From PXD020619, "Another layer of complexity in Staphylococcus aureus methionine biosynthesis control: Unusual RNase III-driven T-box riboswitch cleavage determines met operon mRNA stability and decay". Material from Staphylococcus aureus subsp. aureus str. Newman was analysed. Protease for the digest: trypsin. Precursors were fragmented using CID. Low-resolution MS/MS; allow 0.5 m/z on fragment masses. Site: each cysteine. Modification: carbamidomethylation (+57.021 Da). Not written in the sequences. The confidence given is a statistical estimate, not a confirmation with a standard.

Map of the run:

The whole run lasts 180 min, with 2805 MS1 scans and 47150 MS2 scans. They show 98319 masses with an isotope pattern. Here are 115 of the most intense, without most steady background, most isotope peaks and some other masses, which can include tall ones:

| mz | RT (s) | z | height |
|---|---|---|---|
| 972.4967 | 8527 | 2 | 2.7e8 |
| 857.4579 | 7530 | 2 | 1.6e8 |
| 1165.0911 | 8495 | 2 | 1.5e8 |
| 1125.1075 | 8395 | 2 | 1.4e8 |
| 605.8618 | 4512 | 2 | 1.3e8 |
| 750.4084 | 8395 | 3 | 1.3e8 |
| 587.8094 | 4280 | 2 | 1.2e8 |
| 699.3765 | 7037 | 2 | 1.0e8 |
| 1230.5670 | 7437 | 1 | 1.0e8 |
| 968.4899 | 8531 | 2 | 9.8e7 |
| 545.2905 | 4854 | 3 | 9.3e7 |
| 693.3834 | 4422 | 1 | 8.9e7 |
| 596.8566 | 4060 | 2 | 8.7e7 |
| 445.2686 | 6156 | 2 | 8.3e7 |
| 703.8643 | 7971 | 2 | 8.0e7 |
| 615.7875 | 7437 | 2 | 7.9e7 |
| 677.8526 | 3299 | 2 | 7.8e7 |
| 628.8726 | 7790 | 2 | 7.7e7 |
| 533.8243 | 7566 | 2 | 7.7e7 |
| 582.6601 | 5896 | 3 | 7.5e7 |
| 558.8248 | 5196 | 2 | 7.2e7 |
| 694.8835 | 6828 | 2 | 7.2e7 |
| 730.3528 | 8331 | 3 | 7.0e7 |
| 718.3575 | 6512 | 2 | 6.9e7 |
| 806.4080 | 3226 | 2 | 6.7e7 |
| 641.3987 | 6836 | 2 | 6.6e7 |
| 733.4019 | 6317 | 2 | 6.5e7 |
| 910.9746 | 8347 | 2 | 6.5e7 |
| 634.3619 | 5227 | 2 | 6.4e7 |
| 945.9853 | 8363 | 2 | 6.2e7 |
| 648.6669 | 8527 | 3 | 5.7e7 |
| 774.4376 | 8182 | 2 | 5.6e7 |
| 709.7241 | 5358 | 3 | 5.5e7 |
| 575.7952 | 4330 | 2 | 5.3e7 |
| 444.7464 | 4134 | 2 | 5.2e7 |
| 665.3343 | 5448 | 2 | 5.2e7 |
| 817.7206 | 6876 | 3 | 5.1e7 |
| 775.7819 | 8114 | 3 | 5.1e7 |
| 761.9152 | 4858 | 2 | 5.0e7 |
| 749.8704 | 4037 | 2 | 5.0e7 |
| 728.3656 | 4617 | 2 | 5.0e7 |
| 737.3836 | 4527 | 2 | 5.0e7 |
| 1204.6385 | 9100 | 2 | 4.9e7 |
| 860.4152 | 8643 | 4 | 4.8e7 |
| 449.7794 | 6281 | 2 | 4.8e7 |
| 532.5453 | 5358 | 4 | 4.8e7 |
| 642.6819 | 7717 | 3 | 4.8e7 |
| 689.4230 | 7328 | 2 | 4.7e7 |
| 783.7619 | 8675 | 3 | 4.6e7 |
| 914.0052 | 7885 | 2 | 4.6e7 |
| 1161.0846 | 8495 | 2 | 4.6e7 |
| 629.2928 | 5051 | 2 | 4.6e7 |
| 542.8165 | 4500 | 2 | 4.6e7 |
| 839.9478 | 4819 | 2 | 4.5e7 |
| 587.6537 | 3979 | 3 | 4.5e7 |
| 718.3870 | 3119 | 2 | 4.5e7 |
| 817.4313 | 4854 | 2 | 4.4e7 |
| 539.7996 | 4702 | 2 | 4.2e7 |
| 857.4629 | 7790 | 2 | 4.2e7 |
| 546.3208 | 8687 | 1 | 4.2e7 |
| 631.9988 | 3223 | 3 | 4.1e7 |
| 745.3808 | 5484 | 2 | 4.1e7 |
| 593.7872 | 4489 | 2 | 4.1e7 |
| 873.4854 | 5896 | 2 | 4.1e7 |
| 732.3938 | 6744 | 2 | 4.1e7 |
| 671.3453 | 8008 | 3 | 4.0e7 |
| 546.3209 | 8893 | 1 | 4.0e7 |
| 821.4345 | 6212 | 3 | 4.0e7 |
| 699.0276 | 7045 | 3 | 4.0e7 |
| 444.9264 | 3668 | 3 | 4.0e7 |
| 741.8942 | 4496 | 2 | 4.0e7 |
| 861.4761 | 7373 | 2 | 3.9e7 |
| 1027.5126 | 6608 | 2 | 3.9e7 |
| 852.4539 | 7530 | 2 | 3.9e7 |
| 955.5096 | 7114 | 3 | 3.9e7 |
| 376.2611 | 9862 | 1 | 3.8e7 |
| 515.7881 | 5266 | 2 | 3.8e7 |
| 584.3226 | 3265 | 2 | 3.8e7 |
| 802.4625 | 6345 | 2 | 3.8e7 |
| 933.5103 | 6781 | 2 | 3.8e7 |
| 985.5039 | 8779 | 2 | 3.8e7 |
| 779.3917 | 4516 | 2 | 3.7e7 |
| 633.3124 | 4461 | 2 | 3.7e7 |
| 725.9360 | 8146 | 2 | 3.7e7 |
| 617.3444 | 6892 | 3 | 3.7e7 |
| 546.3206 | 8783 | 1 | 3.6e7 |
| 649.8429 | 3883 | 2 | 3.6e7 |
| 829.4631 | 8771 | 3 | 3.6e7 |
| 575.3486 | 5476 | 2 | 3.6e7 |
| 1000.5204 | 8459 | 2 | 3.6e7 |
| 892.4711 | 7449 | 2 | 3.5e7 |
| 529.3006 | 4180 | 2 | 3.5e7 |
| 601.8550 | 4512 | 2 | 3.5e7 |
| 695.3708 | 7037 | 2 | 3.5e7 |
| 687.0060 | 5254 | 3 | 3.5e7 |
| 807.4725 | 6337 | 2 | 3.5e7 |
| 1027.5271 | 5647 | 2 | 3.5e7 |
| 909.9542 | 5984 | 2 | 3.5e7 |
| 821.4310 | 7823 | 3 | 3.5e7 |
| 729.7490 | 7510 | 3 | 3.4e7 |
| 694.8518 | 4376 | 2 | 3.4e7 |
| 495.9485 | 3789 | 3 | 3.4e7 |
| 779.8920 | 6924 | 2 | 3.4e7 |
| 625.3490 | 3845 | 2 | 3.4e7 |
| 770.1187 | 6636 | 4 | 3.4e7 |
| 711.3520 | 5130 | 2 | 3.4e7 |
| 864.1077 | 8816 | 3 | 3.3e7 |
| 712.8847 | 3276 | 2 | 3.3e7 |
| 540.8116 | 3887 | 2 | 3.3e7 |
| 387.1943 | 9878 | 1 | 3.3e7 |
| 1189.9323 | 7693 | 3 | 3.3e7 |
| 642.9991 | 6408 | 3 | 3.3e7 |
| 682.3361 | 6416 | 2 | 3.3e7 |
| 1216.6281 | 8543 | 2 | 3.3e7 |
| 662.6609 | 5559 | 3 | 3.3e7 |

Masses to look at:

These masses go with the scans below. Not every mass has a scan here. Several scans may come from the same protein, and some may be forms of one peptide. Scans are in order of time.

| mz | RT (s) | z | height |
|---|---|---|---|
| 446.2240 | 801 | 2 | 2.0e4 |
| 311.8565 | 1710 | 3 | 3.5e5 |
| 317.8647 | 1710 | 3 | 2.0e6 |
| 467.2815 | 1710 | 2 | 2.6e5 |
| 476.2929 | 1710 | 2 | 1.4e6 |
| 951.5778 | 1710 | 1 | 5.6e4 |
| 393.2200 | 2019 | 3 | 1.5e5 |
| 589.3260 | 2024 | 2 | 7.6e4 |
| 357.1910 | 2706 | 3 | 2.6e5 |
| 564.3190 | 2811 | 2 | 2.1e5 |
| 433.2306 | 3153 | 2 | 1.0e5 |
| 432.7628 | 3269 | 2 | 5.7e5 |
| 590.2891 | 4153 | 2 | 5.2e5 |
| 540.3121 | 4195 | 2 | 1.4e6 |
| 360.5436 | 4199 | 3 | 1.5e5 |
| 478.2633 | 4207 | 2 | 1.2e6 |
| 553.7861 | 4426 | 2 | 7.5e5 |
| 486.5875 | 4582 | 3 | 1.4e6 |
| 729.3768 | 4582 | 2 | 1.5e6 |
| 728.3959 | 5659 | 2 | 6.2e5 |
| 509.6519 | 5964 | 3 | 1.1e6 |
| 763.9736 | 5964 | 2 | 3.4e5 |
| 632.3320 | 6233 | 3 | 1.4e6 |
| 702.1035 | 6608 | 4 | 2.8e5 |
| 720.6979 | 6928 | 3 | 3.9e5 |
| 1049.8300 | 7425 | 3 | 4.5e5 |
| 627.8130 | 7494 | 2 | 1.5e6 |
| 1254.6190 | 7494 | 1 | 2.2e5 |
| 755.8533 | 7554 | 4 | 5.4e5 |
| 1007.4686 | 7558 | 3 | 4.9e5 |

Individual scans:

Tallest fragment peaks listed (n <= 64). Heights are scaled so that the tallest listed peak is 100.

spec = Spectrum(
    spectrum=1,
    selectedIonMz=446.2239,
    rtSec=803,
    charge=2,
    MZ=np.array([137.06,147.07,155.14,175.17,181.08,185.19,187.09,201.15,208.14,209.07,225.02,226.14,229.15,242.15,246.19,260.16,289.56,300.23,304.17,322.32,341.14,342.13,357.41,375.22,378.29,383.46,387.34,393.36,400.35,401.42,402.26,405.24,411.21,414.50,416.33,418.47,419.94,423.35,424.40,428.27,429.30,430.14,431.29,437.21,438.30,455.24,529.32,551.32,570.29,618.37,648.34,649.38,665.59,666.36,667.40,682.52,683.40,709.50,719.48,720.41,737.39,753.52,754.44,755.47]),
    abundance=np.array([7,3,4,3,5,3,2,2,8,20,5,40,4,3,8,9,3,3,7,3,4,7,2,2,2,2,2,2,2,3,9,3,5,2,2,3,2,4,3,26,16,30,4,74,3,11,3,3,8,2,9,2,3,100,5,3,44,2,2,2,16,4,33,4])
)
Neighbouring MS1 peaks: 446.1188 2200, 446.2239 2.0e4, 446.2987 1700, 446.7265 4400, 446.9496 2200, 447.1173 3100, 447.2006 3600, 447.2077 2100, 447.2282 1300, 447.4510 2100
Call: HALDNDAK[Label:13C(6)15N(2)], near certain, 99%
From: Uncharacterized protein (NWMN_0711, A0A0H3KF44)
Fragment annotation:
- y1, 155.14
- y2, 226.14
- y3, 341.14
- y4, 455.24
- y5, 570.29
- y6, 683.40
- y7, 754.44
- b2, 209.07
- b3, 322.32
- b5, 551.32
- b6, 666.36
- y2-H2O, 208.14
- b3-H2O, 304.17
- b6-H2O, 648.34
- b7-NH3, 720.41
- a2, 181.08
- b7 or y7-NH3, 737.39
- b6+i, 667.40
- y7+i, 755.47

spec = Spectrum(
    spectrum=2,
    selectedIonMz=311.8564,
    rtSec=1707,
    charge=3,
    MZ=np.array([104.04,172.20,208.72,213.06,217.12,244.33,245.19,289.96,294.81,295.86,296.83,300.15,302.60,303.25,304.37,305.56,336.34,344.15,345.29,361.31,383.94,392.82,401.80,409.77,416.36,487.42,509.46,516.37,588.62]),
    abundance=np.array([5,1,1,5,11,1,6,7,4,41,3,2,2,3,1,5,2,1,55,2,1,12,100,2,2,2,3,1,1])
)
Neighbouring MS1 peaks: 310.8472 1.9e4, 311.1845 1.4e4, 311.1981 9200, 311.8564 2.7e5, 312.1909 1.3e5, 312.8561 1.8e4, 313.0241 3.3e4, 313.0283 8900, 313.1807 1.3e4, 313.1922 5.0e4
Call: MLTTAIKR, near certain, 99%
From: Small ribosomal subunit protein bS18 (rpsR, A6QE49)
Fragment annotation:
- y2, 303.25
- y3, 416.36
- y5(2+), 294.81
- y6(2+), 345.29
- y7(2+), 401.80
- b2, 245.19
- y6-H2O(2+), 336.34
- y7-H2O(2+), 392.82
- a2, 217.12

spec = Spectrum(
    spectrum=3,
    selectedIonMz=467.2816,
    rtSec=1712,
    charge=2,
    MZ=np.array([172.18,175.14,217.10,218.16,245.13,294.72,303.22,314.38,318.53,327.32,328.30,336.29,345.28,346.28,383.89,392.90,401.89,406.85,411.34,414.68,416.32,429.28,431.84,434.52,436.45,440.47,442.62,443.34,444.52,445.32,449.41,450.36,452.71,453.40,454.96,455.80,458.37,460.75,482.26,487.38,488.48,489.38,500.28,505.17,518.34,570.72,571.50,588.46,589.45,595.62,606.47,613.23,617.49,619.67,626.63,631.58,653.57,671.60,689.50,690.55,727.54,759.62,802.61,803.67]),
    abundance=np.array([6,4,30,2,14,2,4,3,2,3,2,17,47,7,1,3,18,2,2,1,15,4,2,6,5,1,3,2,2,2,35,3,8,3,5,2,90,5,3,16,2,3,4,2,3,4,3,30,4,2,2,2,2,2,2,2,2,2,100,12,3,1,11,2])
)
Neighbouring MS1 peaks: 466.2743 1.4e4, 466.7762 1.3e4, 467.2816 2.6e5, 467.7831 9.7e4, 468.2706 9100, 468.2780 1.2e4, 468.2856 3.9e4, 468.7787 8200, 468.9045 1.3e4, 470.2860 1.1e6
Same neutral mass as scan 2, in a different charge state and at about the same time. The peaks in common include scan 2's b2, y2, y3, y5(2+), y6(2+) and y7(2+).
Call: MLTTAIKR, near certain, 99%
From: Small ribosomal subunit protein bS18 (rpsR, A6QE49)
Fragment annotation:
- y1, 175.14
- y2, 303.22
- y3, 416.32
- y4, 487.38
- y5, 588.46
- y5(2+), 294.72
- y6, 689.50
- y6(2+), 345.28
- y7, 802.61
- y7(2+), 401.89
- b2, 245.13
- b5, 518.34
- y6-H2O(2+), 336.29
- b4-H2O, 429.28
- b5-H2O, 500.28
- a2, 217.10
- precursor-H2O(2+), 458.37
- y4+i, 488.48
- y5+i, 589.45
- y6+i, 690.55
- y7+i, 803.67

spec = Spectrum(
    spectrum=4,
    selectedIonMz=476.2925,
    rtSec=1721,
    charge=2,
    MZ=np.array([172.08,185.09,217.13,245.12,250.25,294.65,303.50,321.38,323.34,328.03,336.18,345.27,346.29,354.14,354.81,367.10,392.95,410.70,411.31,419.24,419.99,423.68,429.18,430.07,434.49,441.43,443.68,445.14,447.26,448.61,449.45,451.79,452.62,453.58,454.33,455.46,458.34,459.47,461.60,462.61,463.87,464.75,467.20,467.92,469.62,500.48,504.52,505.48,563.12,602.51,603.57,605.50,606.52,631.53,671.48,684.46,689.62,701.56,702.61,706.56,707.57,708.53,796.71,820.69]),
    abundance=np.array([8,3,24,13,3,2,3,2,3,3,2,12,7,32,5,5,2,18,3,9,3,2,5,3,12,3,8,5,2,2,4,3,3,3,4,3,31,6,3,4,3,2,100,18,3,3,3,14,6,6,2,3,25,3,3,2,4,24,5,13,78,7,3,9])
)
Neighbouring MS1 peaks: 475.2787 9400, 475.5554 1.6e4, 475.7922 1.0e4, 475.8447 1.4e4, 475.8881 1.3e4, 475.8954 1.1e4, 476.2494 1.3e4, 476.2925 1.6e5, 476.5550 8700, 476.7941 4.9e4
Compared with scan 3, this peptide measures about 18.02 Da heavier. Recurring here: scan 3's b2. Moved by the same mass: that scan's y2 to 321.38, y3 to 434.49, y4 to 505.48, y5 to 606.52, y6 to 707.57.
Call: MLTTAIK[Label:13C(6)15N(2)]R[Label:13C(6)15N(4)], near certain, 99%
From: Small ribosomal subunit protein bS18 (rpsR, A6QE49)
Fragment annotation:
- y2, 321.38
- y3, 434.49
- y4, 505.48
- y5, 606.52
- y6, 707.57
- y6(2+), 354.14
- y7, 820.69
- b2, 245.12
- b4, 447.26
- b6, 631.53
- y6-H2O, 689.62
- a2, 217.13
- precursor-H2O(2+), 467.20
- y6+i, 708.53

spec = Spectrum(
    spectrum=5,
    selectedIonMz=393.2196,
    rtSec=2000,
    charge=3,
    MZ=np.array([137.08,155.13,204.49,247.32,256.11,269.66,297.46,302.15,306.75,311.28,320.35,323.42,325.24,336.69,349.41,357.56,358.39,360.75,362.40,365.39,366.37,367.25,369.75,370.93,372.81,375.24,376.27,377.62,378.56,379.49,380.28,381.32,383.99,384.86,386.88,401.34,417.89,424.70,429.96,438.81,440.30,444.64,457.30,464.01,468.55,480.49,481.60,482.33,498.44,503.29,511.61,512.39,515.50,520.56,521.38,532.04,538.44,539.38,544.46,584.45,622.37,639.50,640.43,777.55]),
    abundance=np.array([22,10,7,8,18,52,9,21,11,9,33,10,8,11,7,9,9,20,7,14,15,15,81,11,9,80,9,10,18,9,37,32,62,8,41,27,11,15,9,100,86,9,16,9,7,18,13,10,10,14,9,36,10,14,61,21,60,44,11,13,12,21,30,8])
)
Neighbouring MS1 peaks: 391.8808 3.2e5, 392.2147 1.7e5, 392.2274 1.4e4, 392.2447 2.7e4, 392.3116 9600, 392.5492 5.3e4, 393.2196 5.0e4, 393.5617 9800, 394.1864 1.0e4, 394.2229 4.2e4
Call: GR[Label:13C(6)15N(4)]TDVTHVFK[Label:13C(6)15N(2)], near certain, 99%
From: Uncharacterized protein (NWMN_0011, A0A0H3KD65)
Fragment annotation:
- y1, 155.13
- y2, 302.15
- y3, 401.34
- y4, 538.44
- y5, 639.50
- y5(2+), 320.35
- y6(2+), 369.75
- b3, 325.24
- b4, 440.30
- b6, 640.43
- b7, 777.55
- b8(2+), 438.81
- b9(2+), 512.39
- b7-H2O(2+), 380.28
- b8-H2O(2+), 429.96
- b5-H2O or y4-NH3, 521.38

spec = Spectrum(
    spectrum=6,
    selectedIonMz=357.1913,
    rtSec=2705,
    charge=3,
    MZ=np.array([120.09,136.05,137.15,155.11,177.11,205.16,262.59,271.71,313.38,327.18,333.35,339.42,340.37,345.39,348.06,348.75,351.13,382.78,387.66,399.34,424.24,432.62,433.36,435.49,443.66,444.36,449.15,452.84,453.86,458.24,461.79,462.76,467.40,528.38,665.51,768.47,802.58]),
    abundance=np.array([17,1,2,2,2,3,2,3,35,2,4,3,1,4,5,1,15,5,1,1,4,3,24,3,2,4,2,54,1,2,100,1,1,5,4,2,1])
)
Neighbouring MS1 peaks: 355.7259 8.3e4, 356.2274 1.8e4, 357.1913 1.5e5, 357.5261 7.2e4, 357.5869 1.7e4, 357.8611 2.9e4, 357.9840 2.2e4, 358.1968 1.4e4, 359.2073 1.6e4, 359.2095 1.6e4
Call: FGTVHEMIK[Label:13C(6)15N(2)], near certain, 99%
From: Serine protease HtrA-like (NWMN_1621, A0A0H3K902)
Fragment annotation:
- y4, 528.38
- y5, 665.51
- y5(2+), 333.35
- y6(2+), 382.78
- y7(2+), 433.36
- y8(2+), 461.79
- b2, 205.16
- b5(2+), 271.71
- b8(2+), 458.24
- y1-H2O, 137.15
- y8-H2O(2+), 452.84
- a2, 177.11
- precursor-H2O(3+), 351.13
- F immonium, 120.09

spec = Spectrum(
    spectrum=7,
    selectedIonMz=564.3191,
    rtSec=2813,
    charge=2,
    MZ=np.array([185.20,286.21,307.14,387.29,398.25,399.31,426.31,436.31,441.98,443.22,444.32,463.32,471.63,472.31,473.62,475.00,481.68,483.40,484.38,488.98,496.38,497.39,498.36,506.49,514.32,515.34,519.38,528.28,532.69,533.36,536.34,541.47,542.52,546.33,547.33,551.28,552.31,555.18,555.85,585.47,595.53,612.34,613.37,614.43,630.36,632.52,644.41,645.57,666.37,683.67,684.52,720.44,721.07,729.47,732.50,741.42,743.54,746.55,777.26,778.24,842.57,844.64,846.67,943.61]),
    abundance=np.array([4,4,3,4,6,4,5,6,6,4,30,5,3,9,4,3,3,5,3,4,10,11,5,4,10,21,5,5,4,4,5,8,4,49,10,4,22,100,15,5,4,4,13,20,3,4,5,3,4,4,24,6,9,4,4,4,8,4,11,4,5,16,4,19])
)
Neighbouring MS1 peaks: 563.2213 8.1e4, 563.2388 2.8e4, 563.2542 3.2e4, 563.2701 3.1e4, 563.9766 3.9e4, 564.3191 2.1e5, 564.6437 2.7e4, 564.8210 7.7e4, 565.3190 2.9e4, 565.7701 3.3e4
Call: AIVTEVAGTTR[Label:13C(6)15N(4)], near certain, 99%
From: tRNA modification GTPase MnmE (mnmE, A6QKK2)
Fragment annotation:
- y2, 286.21
- y3, 387.29
- y4, 444.32
- y5, 515.34
- y6, 614.43
- y7, 743.54
- y8, 844.64
- y9(2+), 472.31
- b5, 514.32
- b6, 613.37
- b7, 684.52
- b8, 741.42
- b9, 842.57
- y4-H2O, 426.31
- y5-H2O, 497.39
- b5-H2O, 496.38
- b7-H2O, 666.37
- a6, 585.47
- y9 or b10, 943.61
- precursor-H2O(2+), 555.18

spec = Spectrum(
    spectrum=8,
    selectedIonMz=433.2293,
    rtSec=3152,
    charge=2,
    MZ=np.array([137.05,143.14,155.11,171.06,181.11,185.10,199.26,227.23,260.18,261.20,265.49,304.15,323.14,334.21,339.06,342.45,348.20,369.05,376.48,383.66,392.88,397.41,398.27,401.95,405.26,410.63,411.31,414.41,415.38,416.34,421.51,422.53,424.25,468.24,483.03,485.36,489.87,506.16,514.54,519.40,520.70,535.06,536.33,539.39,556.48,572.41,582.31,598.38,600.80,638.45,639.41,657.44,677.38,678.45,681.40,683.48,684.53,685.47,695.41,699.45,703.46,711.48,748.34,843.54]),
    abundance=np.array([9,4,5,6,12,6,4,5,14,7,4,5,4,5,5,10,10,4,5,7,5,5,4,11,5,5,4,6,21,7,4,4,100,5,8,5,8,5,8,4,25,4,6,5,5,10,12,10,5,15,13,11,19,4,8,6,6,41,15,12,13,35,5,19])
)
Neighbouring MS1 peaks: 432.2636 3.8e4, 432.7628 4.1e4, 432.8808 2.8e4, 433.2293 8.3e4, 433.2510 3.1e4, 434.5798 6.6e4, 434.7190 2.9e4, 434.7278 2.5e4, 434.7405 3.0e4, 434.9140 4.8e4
Call: no reliable match

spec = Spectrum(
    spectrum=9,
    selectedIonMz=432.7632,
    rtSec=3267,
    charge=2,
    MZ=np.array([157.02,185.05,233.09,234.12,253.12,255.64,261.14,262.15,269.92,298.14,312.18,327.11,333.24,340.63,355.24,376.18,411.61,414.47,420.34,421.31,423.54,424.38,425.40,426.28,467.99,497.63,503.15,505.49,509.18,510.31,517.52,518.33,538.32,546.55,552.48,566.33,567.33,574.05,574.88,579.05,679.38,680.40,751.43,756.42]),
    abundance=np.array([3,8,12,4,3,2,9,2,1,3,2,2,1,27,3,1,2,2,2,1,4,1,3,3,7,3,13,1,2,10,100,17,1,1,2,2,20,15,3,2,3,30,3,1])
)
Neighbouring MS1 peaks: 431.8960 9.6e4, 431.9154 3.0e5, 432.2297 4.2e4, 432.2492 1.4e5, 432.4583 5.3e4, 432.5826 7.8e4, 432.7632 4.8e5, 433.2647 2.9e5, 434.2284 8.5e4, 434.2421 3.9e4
Call: IAIGPVER[Label:13C(6)15N(4)], near certain, 99%
From: Uncharacterized protein (NWMN_0711, A0A0H3KF44)
Fragment annotation:
- y4, 510.31
- y4(2+), 255.64
- y5, 567.33
- y6, 680.40
- y6(2+), 340.63
- y7, 751.43
- b3, 298.14
- b4, 355.24
- y1 or b2, 185.05

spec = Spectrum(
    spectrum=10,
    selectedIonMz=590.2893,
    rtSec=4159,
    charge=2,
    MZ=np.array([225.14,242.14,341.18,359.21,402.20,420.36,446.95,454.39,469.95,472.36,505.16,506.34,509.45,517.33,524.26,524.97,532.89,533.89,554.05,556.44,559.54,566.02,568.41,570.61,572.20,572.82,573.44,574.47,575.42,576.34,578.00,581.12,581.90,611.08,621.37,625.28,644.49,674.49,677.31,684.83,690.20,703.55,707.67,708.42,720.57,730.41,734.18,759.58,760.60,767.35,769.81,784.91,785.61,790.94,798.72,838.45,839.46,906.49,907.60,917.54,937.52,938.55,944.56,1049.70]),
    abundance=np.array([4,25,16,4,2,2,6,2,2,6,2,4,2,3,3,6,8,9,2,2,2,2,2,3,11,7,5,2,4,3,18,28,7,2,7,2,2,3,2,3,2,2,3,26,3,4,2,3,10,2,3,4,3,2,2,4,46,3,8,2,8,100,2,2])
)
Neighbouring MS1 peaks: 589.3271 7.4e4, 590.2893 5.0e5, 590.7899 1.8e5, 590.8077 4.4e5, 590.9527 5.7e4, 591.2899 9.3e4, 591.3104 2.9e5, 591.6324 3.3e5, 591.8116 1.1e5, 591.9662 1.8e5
Call: IQVMSDFSSR[Label:13C(6)15N(4)], near certain, 99%
From: Uncharacterized protein (NWMN_0711, A0A0H3KF44)
Fragment annotation:
- y3, 359.21
- y4, 506.34
- y5, 621.37
- y6, 708.42
- y7, 839.46
- y8, 938.55
- y9(2+), 533.89
- b2, 242.14
- b4, 472.36
- b6, 674.49
- b2-NH3, 225.14
- b4-H2O, 454.39
- b3 or y3-H2O, 341.18
- precursor-H2O(2+), 581.12

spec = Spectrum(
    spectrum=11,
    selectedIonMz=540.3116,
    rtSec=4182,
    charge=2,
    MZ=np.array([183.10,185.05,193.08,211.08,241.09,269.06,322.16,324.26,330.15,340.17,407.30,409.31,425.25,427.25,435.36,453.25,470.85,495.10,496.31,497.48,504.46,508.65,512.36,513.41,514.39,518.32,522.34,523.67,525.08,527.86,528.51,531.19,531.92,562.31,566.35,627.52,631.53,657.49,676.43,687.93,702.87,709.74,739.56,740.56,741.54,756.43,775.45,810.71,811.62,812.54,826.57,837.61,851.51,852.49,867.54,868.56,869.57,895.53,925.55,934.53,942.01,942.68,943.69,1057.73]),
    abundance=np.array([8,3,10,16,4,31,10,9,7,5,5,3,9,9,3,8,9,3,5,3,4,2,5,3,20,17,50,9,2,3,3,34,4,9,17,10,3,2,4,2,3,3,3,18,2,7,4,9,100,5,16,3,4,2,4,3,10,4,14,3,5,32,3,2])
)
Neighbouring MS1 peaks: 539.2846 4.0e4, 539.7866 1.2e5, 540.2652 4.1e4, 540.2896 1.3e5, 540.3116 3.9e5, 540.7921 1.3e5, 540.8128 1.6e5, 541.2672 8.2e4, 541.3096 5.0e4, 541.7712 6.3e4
Call: HMALLPYVK[Label:13C(6)15N(2)], near certain, 99%
From: Small ribosomal subunit protein bS18 (rpsR, A6QE49)
Fragment annotation:
- y4, 514.39
- y5, 627.52
- y6, 740.56
- y7, 811.62
- y8, 942.68
- b2, 269.06
- b3, 340.17
- b4, 453.25
- b5, 566.35
- b7, 826.57
- b8, 925.55
- b3-H2O, 322.16
- b4-H2O, 435.36
- a2, 241.09
- precursor-H2O(2+), 531.19
- y6+i, 741.54
- y7+i, 812.54
- y8+i, 943.69

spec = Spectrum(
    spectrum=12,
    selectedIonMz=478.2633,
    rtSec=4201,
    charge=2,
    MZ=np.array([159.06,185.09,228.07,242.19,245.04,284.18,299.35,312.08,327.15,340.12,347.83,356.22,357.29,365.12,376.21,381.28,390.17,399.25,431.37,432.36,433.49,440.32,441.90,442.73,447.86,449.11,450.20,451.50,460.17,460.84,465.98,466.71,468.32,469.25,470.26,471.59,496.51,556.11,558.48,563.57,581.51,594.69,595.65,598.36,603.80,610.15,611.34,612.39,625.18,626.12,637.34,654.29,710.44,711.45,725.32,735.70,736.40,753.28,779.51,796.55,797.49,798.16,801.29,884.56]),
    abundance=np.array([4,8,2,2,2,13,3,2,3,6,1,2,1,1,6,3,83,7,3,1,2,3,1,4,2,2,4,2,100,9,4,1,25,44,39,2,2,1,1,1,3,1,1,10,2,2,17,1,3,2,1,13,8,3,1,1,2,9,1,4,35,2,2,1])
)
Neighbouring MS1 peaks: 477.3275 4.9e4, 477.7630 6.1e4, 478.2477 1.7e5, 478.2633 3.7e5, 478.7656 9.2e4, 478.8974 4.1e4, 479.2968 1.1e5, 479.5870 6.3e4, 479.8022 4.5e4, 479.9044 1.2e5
Call: ASSVDDLLK[Label:13C(6)15N(2)], near certain, 99%
From: Serine protease HtrA-like (NWMN_1621, A0A0H3K902)
Fragment annotation:
- y3, 381.28
- y5, 611.34
- y6, 710.44
- y7, 797.49
- y7(2+), 399.25
- y8(2+), 442.73
- b2, 159.06
- b5, 460.17
- b8, 801.29
- y7-H2O(2+), 390.17
- b3-H2O, 228.07
- b4-H2O, 327.15
- precursor-H2O(2+), 469.25
- y5+i, 612.39
- y6+i, 711.45

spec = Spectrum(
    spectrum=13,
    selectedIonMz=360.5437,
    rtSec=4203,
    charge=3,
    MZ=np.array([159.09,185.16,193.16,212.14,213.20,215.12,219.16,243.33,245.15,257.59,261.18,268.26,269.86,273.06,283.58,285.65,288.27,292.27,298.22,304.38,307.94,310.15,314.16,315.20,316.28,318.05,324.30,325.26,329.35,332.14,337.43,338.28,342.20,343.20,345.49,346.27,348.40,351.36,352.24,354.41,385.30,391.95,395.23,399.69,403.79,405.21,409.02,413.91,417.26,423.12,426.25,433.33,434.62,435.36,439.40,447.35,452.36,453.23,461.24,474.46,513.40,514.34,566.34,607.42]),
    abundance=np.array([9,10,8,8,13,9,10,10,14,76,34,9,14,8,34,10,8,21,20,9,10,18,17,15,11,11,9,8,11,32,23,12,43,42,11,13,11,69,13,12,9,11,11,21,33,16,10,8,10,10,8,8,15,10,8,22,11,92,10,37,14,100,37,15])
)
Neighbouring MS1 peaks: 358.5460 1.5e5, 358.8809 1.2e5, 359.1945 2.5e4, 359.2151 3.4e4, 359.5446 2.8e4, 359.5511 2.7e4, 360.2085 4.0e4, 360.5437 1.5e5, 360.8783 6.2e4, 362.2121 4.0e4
The same neutral mass as scan 11, in a different charge state and at about the same time. The peaks in common include that scan's b4, b5 and y4.
Call: HMALLPYVK[Label:13C(6)15N(2)], very likely, 85%
From: Small ribosomal subunit protein bS18 (rpsR, A6QE49)
Fragment annotation:
- y3, 417.26
- y4, 514.34
- y4(2+), 257.59
- b4, 453.23
- b5, 566.34
- b5(2+), 283.58
- b6(2+), 332.14
- b7(2+), 413.91

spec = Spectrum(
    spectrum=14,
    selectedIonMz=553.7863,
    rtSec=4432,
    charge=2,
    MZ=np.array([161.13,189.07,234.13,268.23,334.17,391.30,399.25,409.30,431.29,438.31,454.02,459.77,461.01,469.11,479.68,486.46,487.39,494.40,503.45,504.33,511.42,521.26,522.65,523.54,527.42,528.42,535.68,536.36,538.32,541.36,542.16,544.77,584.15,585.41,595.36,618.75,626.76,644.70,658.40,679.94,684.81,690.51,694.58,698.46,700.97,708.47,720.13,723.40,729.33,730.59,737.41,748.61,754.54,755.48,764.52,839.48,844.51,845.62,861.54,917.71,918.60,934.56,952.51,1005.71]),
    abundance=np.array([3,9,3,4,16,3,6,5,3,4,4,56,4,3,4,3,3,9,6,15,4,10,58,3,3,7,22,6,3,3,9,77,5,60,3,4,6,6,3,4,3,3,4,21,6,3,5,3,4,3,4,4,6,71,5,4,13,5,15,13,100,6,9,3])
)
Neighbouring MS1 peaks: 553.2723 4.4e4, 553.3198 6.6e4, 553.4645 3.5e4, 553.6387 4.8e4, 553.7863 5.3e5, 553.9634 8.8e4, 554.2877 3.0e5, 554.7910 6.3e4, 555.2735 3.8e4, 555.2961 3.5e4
Call: TSYGLGEMIK[Label:13C(6)15N(2)], near certain, 99%
From: Uncharacterized protein (NWMN_0711, A0A0H3KF44)
Fragment annotation:
- y2, 268.23
- y3, 399.25
- y4, 528.42
- y5, 585.41
- y6, 698.46
- y7, 755.48
- y8, 918.60
- y8(2+), 459.77
- y9, 1005.71
- b2, 189.07
- b4, 409.30
- b7, 708.47
- b8, 839.48
- b9, 952.51
- y4-NH3, 511.42
- y7-H2O, 737.41
- b3-H2O, 334.17
- b4-H2O, 391.30
- b5-H2O, 504.33
- b9-H2O, 934.56
- a2, 161.13
- y9-H2O(2+) or a5, 494.40
- precursor-H2O(2+), 544.77

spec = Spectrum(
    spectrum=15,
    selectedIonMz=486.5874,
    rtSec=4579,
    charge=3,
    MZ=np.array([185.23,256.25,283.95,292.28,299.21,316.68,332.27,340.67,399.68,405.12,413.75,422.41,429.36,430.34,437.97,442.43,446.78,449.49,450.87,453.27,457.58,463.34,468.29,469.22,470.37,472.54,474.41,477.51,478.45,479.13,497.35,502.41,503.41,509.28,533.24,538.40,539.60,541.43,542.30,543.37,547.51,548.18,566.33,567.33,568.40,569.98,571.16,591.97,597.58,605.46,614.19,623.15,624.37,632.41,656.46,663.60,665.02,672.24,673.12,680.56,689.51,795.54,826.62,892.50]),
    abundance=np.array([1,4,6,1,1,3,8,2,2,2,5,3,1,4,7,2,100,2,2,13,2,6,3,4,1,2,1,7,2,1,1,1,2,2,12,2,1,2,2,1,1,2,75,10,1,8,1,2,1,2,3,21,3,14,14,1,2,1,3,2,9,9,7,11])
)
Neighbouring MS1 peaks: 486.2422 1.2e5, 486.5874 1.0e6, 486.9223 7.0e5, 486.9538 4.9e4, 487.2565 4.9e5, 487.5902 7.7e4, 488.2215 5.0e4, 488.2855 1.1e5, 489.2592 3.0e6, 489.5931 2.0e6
Relative to scan 13, this peptide measures about 378.13 Da heavier. Recurring here: that scan's b4, b5, b6(2+) and b7(2+). Shifted by that mass, divided by the ion's charge: scan 13's y3 to 795.54 (y6 here), y4 to 892.50 (y7 here), y4(2+) to 446.78 (y7(2+) here).
Call: HMALLPYVKEEQ, near certain, 99%
From: Small ribosomal subunit protein bS18 (rpsR, A6QE49)
Fragment annotation:
- y3, 405.12
- y4, 533.24
- y5, 632.41
- y5(2+), 316.68
- y6, 795.54
- y7, 892.50
- y7(2+), 446.78
- y8(2+), 503.41
- b4, 453.27
- b5, 566.33
- b6(2+), 332.27
- b7, 826.62
- b7(2+), 413.75
- b8(2+), 463.34
- b11(2+), 656.46
- a5, 538.40
- b5+i, 567.33

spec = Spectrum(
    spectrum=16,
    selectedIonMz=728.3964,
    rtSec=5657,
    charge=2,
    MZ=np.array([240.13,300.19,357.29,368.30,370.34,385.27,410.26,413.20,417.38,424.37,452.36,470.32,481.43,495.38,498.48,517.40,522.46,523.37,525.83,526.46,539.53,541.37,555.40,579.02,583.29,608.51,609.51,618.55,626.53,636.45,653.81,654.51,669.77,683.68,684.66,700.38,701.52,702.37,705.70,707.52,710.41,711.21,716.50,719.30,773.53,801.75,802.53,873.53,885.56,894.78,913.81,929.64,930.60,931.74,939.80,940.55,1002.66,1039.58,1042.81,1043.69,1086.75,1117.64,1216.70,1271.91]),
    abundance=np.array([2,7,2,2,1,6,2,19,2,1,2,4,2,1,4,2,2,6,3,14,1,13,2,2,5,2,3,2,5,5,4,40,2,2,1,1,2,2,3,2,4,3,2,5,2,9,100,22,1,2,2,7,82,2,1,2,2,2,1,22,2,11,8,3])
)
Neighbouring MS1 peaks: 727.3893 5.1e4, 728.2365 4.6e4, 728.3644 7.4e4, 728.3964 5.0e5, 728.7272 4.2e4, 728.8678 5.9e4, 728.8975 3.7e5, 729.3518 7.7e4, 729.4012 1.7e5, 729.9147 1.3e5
Call: AIDIIGAPSTFGQR[Label:13C(6)15N(4)], near certain, 99%
From: Arginase (arg, P60087)
Fragment annotation:
- y3, 370.34
- y4, 517.40
- y7, 802.53
- y8, 873.53
- y9, 930.60
- y10, 1043.69
- b3, 300.19
- b4, 413.20
- b5, 526.46
- b7, 654.51
- b11, 1086.75
- a4, 385.27
- a5, 498.48
- a7, 626.53
- y9+i, 931.74

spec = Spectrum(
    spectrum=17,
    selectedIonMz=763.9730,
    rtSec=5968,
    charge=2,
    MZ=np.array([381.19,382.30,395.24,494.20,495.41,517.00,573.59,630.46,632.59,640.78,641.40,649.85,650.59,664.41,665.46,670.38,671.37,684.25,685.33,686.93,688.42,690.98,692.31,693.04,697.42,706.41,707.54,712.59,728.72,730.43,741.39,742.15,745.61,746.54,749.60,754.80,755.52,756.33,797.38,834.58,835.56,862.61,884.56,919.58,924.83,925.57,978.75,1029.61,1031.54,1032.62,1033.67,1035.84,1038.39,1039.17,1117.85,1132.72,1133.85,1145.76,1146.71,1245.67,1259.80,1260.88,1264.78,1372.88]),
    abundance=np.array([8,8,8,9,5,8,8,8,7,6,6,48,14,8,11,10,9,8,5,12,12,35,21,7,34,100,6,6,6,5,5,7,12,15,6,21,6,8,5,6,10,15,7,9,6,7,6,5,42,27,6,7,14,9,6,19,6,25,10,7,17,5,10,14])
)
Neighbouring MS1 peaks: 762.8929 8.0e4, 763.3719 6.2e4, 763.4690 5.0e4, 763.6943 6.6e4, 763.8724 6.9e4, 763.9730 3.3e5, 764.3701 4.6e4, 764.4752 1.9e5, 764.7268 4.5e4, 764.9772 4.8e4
Call: IDR[Label:13C(6)15N(4)]PSIGIGLINLK[Label:13C(6)15N(2)], near certain, 99%
From: Serine protease HtrA-like (NWMN_1621, A0A0H3K902)
Fragment annotation:
- y3, 382.30
- y4, 495.41
- y6, 665.46
- y8, 835.56
- y10, 1035.84
- y11, 1132.72
- y12(2+), 649.85
- b3, 395.24
- b6, 692.31
- b7, 749.60
- b8, 862.61
- b9, 919.58
- b10(2+), 517.00
- b11, 1145.76
- b12, 1259.80
- b13, 1372.88
- b13(2+), 686.93
- a6, 664.41
- a8, 834.58
- precursor-H2O(2+), 754.80
- y11+i, 1133.85
- b11+i, 1146.71
- b12+i, 1260.88

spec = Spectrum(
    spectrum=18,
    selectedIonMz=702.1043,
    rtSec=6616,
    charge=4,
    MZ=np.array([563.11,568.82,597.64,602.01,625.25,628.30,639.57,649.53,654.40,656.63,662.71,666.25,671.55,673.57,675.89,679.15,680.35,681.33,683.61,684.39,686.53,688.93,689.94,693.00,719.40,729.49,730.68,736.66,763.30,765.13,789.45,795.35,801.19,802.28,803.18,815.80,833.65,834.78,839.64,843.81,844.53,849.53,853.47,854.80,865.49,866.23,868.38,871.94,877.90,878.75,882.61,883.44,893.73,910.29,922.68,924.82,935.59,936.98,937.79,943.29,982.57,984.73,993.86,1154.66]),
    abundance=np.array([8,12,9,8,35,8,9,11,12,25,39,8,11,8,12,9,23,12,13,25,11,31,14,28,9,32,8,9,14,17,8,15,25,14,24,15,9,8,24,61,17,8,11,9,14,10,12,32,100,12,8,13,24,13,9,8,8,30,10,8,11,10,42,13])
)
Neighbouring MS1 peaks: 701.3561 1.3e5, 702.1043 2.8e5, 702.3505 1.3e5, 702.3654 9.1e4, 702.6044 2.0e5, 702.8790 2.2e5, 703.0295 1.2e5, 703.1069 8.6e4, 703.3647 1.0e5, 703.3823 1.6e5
Call: SSDDNTTVLSVGTGGHTLTLHLLEDGR[Label:13C(6)15N(4)], near certain, 99%
From: Bleomycin resistance protein (NWMN_2420, A0A0H3KF41)
Fragment annotation:
- y7, 849.53
- y16(2+), 843.81
- y16(3+), 563.11
- y17(2+), 893.73
- y18(2+), 936.98
- y18(3+), 625.25
- y19(2+), 993.86
- y19(3+), 662.71
- y21(3+), 729.49
- y25(3+), 877.90
- b18(2+), 871.94
- b19(2+), 922.68
- b13(2+) or y11(2+), 639.57
- y13(2+) or b22(3+), 736.66
- y14(2+) or b16(2+), 765.13
- y15(2+) or b17(2+), 815.80

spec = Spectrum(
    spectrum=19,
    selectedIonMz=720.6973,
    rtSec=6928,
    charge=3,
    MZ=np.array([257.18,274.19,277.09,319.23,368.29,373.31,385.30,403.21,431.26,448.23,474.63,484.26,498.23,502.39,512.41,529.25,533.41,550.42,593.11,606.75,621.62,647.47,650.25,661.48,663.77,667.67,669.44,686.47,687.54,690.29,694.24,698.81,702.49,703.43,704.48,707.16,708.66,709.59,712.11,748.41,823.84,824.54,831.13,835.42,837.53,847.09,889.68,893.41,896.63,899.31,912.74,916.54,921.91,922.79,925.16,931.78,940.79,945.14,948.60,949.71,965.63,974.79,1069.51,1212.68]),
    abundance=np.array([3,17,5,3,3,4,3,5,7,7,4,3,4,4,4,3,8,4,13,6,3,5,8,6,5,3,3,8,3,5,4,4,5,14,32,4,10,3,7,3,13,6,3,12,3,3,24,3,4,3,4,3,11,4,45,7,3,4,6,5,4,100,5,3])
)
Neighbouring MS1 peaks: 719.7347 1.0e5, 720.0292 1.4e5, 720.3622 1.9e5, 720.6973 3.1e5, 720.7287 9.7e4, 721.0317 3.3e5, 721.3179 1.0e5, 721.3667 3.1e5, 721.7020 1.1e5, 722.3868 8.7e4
Call: VLVAMDEFHGIISSYQANR[Label:13C(6)15N(4)], near certain, 99%
From: Uncharacterized protein (NWMN_0711, A0A0H3KF44)
Fragment annotation:
- y4, 498.23
- y5, 661.48
- y6, 748.41
- y7, 835.42
- y8, 948.60
- y14(2+), 823.84
- y15(2+), 889.68
- y16(2+), 925.16
- y17(2+), 974.79
- y17(3+), 650.25
- b11, 1212.68
- b13(2+), 707.16

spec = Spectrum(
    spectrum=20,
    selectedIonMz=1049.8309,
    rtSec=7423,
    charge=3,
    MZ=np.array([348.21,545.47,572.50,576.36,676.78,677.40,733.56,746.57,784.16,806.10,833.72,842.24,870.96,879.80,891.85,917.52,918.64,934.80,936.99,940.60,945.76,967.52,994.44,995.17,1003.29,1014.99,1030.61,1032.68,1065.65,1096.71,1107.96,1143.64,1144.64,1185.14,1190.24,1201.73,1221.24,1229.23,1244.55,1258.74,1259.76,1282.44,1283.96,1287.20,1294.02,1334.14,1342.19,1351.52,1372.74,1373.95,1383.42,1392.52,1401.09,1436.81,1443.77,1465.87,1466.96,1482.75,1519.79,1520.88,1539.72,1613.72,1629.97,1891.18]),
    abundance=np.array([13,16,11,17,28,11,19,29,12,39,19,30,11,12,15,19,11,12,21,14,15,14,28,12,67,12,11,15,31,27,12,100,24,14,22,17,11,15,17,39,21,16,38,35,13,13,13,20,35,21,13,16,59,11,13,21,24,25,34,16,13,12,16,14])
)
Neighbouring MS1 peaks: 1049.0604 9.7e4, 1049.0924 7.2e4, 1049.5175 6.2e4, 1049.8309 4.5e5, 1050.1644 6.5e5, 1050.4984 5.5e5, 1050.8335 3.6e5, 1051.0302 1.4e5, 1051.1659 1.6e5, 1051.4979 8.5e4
Call: NMGIGAGDHLVSEALYFNDPEGNGIEVYR[Label:13C(6)15N(4)], very likely, 90%
From: Bleomycin resistance protein (NWMN_2420, A0A0H3KF41)
Fragment annotation:
- y2, 348.21
- y4, 576.36
- y6, 746.57
- y8, 917.52
- y10, 1143.64
- y10(2+), 572.50
- y11, 1258.74
- y12, 1372.74
- y13, 1519.79
- y14(2+), 842.24
- b11, 1065.65
- b15, 1465.87
- b15(2+), 733.56
- b18(2+), 945.76
- b19(2+), 1003.29
- b23(2+), 1201.73
- b26(2+), 1351.52
- b27(2+), 1401.09
- b16-H2O(2+), 806.10
- b24-H2O(2+), 1221.24
- b26-H2O(2+), 1342.19
- y8+i, 918.64
- y11+i, 1259.76
- y13+i, 1520.88

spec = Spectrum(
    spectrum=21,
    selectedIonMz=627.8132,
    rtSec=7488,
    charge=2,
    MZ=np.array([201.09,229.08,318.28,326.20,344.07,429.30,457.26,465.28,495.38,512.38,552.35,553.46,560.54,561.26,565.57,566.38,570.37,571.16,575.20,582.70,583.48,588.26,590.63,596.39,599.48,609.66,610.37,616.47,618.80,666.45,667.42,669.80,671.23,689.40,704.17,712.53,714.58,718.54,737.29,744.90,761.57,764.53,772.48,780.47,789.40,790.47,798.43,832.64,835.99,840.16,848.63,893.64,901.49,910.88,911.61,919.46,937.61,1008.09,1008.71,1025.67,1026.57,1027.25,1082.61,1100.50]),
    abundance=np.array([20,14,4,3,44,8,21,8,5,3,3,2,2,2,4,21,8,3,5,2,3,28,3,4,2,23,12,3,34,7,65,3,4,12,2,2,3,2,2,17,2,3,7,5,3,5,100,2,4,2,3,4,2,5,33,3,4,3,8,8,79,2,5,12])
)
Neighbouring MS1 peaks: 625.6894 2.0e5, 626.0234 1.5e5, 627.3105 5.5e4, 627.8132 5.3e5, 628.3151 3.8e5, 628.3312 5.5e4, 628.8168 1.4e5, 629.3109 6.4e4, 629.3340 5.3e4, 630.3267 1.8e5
Call: DLDLMTTFYK[Label:13C(6)15N(2)], near certain, 99%
From: Bleomycin resistance protein (NWMN_2420, A0A0H3KF41)
Fragment annotation:
- y2, 318.28
- y3, 465.28
- y4, 566.38
- y5, 667.42
- y6, 798.43
- y7, 911.61
- y8, 1026.57
- b2, 229.08
- b3, 344.07
- b4, 457.26
- b5, 588.26
- b6, 689.40
- b7, 790.47
- b8, 937.61
- b9, 1100.50
- y6-H2O, 780.47
- b3-H2O, 326.20
- b7-H2O, 772.48
- b8-H2O, 919.46
- b9-H2O, 1082.61
- a2, 201.09
- a4, 429.30
- y9(2+) or b5-H2O, 570.37
- precursor-H2O(2+), 618.80

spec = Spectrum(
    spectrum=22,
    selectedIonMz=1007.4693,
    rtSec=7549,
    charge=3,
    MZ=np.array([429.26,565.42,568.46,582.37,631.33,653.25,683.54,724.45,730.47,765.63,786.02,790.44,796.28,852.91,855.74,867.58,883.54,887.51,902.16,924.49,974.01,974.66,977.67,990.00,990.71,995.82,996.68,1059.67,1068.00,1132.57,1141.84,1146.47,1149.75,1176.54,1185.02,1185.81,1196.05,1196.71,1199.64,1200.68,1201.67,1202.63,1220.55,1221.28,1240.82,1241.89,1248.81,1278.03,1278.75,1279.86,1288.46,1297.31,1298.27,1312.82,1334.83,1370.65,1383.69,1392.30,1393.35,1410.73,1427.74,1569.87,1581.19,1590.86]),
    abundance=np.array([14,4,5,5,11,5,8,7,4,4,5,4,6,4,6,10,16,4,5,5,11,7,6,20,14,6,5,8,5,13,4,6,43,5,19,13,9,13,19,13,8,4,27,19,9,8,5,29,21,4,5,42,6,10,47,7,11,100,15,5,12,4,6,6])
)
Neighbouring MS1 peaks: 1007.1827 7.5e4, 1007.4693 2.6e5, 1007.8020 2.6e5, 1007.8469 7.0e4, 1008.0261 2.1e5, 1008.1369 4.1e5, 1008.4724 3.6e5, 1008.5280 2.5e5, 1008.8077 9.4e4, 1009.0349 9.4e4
Call: THDLDAAYQCYIEQLGFQHVSDFPR[Label:13C(6)15N(4)], near certain, 99%
From: Bleomycin resistance protein (NWMN_2420, A0A0H3KF41)
Fragment annotation:
- y3, 429.26
- y5, 631.33
- y6, 730.47
- y7, 867.58
- y10, 1199.64
- y11, 1312.82
- y13, 1569.87
- y19(2+), 1185.02
- y20(2+), 1220.55
- y21(2+), 1278.03
- y24(3+), 974.01
- b5, 582.37
- b6, 653.25
- b7, 724.45
- b8, 887.51
- y10+i, 1200.68

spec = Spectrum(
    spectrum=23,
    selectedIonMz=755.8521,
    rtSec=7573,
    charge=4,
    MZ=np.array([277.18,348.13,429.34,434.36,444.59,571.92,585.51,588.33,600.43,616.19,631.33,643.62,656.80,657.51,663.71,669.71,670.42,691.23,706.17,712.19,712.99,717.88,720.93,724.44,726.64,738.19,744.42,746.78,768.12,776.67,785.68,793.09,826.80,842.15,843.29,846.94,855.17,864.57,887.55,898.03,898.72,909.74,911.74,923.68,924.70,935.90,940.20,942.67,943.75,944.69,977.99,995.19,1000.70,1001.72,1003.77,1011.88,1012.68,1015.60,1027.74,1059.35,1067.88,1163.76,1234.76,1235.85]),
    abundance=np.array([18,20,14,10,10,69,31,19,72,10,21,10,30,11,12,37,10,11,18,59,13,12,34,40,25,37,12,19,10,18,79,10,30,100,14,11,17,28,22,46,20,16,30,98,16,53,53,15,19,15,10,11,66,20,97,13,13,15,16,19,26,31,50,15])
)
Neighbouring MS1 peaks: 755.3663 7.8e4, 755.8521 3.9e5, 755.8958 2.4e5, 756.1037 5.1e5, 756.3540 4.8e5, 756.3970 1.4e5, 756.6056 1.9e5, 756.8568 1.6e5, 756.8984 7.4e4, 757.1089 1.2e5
Same neutral mass as scan 22, at another charge and at about the same time. Shared peaks include that scan's b7, b8, y3 and y5.
Call: THDLDAAYQCYIEQLGFQHVSDFPR[Label:13C(6)15N(4)], near certain, 99%
From: Bleomycin resistance protein (NWMN_2420, A0A0H3KF41)
Fragment annotation:
- y3, 429.34
- y5, 631.33
- y7(2+), 434.36
- y9(2+), 571.92
- y10(2+), 600.43
- y11(2+), 656.80
- y12(2+), 720.93
- y13(2+), 785.68
- y14(2+), 842.15
- y15(2+), 923.68
- y15(3+), 616.19
- y16(2+), 1003.77
- y17(2+), 1067.88
- b7, 724.44
- b8, 887.55
- b9, 1015.60
- b10(2+), 588.33
- b12(2+), 726.64
- b14(2+), 855.17
- b15(2+), 911.74
- b16(2+), 940.20
- b21(3+), 826.80
- y16(3+) or b11(2+), 669.71

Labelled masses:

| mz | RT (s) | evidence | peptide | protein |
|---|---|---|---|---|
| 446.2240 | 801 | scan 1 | HALDNDAK[Label:13C(6)15N(2)] | Uncharacterized protein (A0A0H3KF44) |
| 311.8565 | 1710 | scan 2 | MLTTAIKR | rpsR |
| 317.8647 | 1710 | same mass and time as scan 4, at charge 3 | MLTTAIK[Label:13C(6)15N(2)]R[Label:13C(6)15N(4)] | rpsR |
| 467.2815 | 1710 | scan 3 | MLTTAIKR | rpsR |
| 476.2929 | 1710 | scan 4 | MLTTAIK[Label:13C(6)15N(2)]R[Label:13C(6)15N(4)] | rpsR |
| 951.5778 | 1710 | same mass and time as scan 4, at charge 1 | MLTTAIK[Label:13C(6)15N(2)]R[Label:13C(6)15N(4)] | rpsR |
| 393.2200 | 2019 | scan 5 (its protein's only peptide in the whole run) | GR[Label:13C(6)15N(4)]TDVTHVFK[Label:13C(6)15N(2)] | Uncharacterized protein (A0A0H3KD65) (rests on one peptide) |
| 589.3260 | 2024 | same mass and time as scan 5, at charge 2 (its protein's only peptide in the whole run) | GR[Label:13C(6)15N(4)]TDVTHVFK[Label:13C(6)15N(2)] | Uncharacterized protein (A0A0H3KD65) (rests on one peptide) |
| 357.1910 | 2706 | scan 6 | FGTVHEMIK[Label:13C(6)15N(2)] | Serine protease HtrA-like (A0A0H3K902) |
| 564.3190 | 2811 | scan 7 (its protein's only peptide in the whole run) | AIVTEVAGTTR[Label:13C(6)15N(4)] | mnmE (rests on one peptide) |
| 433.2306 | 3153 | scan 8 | not assigned | - |
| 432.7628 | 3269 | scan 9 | IAIGPVER[Label:13C(6)15N(4)] | Uncharacterized protein (A0A0H3KF44) |
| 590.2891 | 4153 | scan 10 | IQVMSDFSSR[Label:13C(6)15N(4)] | Uncharacterized protein (A0A0H3KF44) |
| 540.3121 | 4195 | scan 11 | HMALLPYVK[Label:13C(6)15N(2)] | rpsR |
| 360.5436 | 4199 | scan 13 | HMALLPYVK[Label:13C(6)15N(2)] | rpsR |
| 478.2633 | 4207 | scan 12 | ASSVDDLLK[Label:13C(6)15N(2)] | Serine protease HtrA-like (A0A0H3K902) |
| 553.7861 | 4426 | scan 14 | TSYGLGEMIK[Label:13C(6)15N(2)] | Uncharacterized protein (A0A0H3KF44) |
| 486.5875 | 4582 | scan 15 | HMALLPYVKEEQ | rpsR |
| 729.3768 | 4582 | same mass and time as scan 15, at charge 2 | HMALLPYVKEEQ | rpsR |
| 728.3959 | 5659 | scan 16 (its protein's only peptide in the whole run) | AIDIIGAPSTFGQR[Label:13C(6)15N(4)] | arg (rests on one peptide) |
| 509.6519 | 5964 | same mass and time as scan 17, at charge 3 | IDR[Label:13C(6)15N(4)]PSIGIGLINLK[Label:13C(6)15N(2)] | Serine protease HtrA-like (A0A0H3K902) |
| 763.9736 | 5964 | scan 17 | IDR[Label:13C(6)15N(4)]PSIGIGLINLK[Label:13C(6)15N(2)] | Serine protease HtrA-like (A0A0H3K902) |
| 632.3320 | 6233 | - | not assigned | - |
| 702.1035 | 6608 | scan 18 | SSDDNTTVLSVGTGGHTLTLHLLEDGR[Label:13C(6)15N(4)] | Bleomycin resistance protein (A0A0H3KF41) |
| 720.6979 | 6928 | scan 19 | VLVAMDEFHGIISSYQANR[Label:13C(6)15N(4)] | Uncharacterized protein (A0A0H3KF44) |
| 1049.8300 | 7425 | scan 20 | NMGIGAGDHLVSEALYFNDPEGNGIEVYR[Label:13C(6)15N(4)] | Bleomycin resistance protein (A0A0H3KF41) |
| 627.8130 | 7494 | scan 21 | DLDLMTTFYK[Label:13C(6)15N(2)] | Bleomycin resistance protein (A0A0H3KF41) |
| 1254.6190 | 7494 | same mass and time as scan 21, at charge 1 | DLDLMTTFYK[Label:13C(6)15N(2)] | Bleomycin resistance protein (A0A0H3KF41) |
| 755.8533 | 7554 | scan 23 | THDLDAAYQCYIEQLGFQHVSDFPR[Label:13C(6)15N(4)] | Bleomycin resistance protein (A0A0H3KF41) |
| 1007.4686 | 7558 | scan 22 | THDLDAAYQCYIEQLGFQHVSDFPR[Label:13C(6)15N(4)] | Bleomycin resistance protein (A0A0H3KF41) |

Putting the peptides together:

- Scans 1, 9, 10, 14 and 19: 5 peptides of Uncharacterized protein (NWMN_0711, A0A0H3KF44). These scans cover residues 3-21, 103-120, 183-192 and 234-241 of its 374 residues.
- Scans 2, 3, 4, 11, 13 and 15: 3 peptides of Small ribosomal subunit protein bS18 (rpsR, A6QE49). These scans cover residues 59-66 and 69-80 of its 80 residues.
- Scans 6, 12 and 17: 3 peptides of Serine protease HtrA-like (NWMN_1621, A0A0H3K902). These scans cover residues 82-90, 105-113 and 304-317 of its 424 residues.
- Scans 18, 20, 21, 22 and 23: 4 peptides of Bleomycin resistance protein (NWMN_2420, A0A0H3KF41). These scans cover residues 20-29, 38-64, 97-125 and 176-200 of its 268 residues.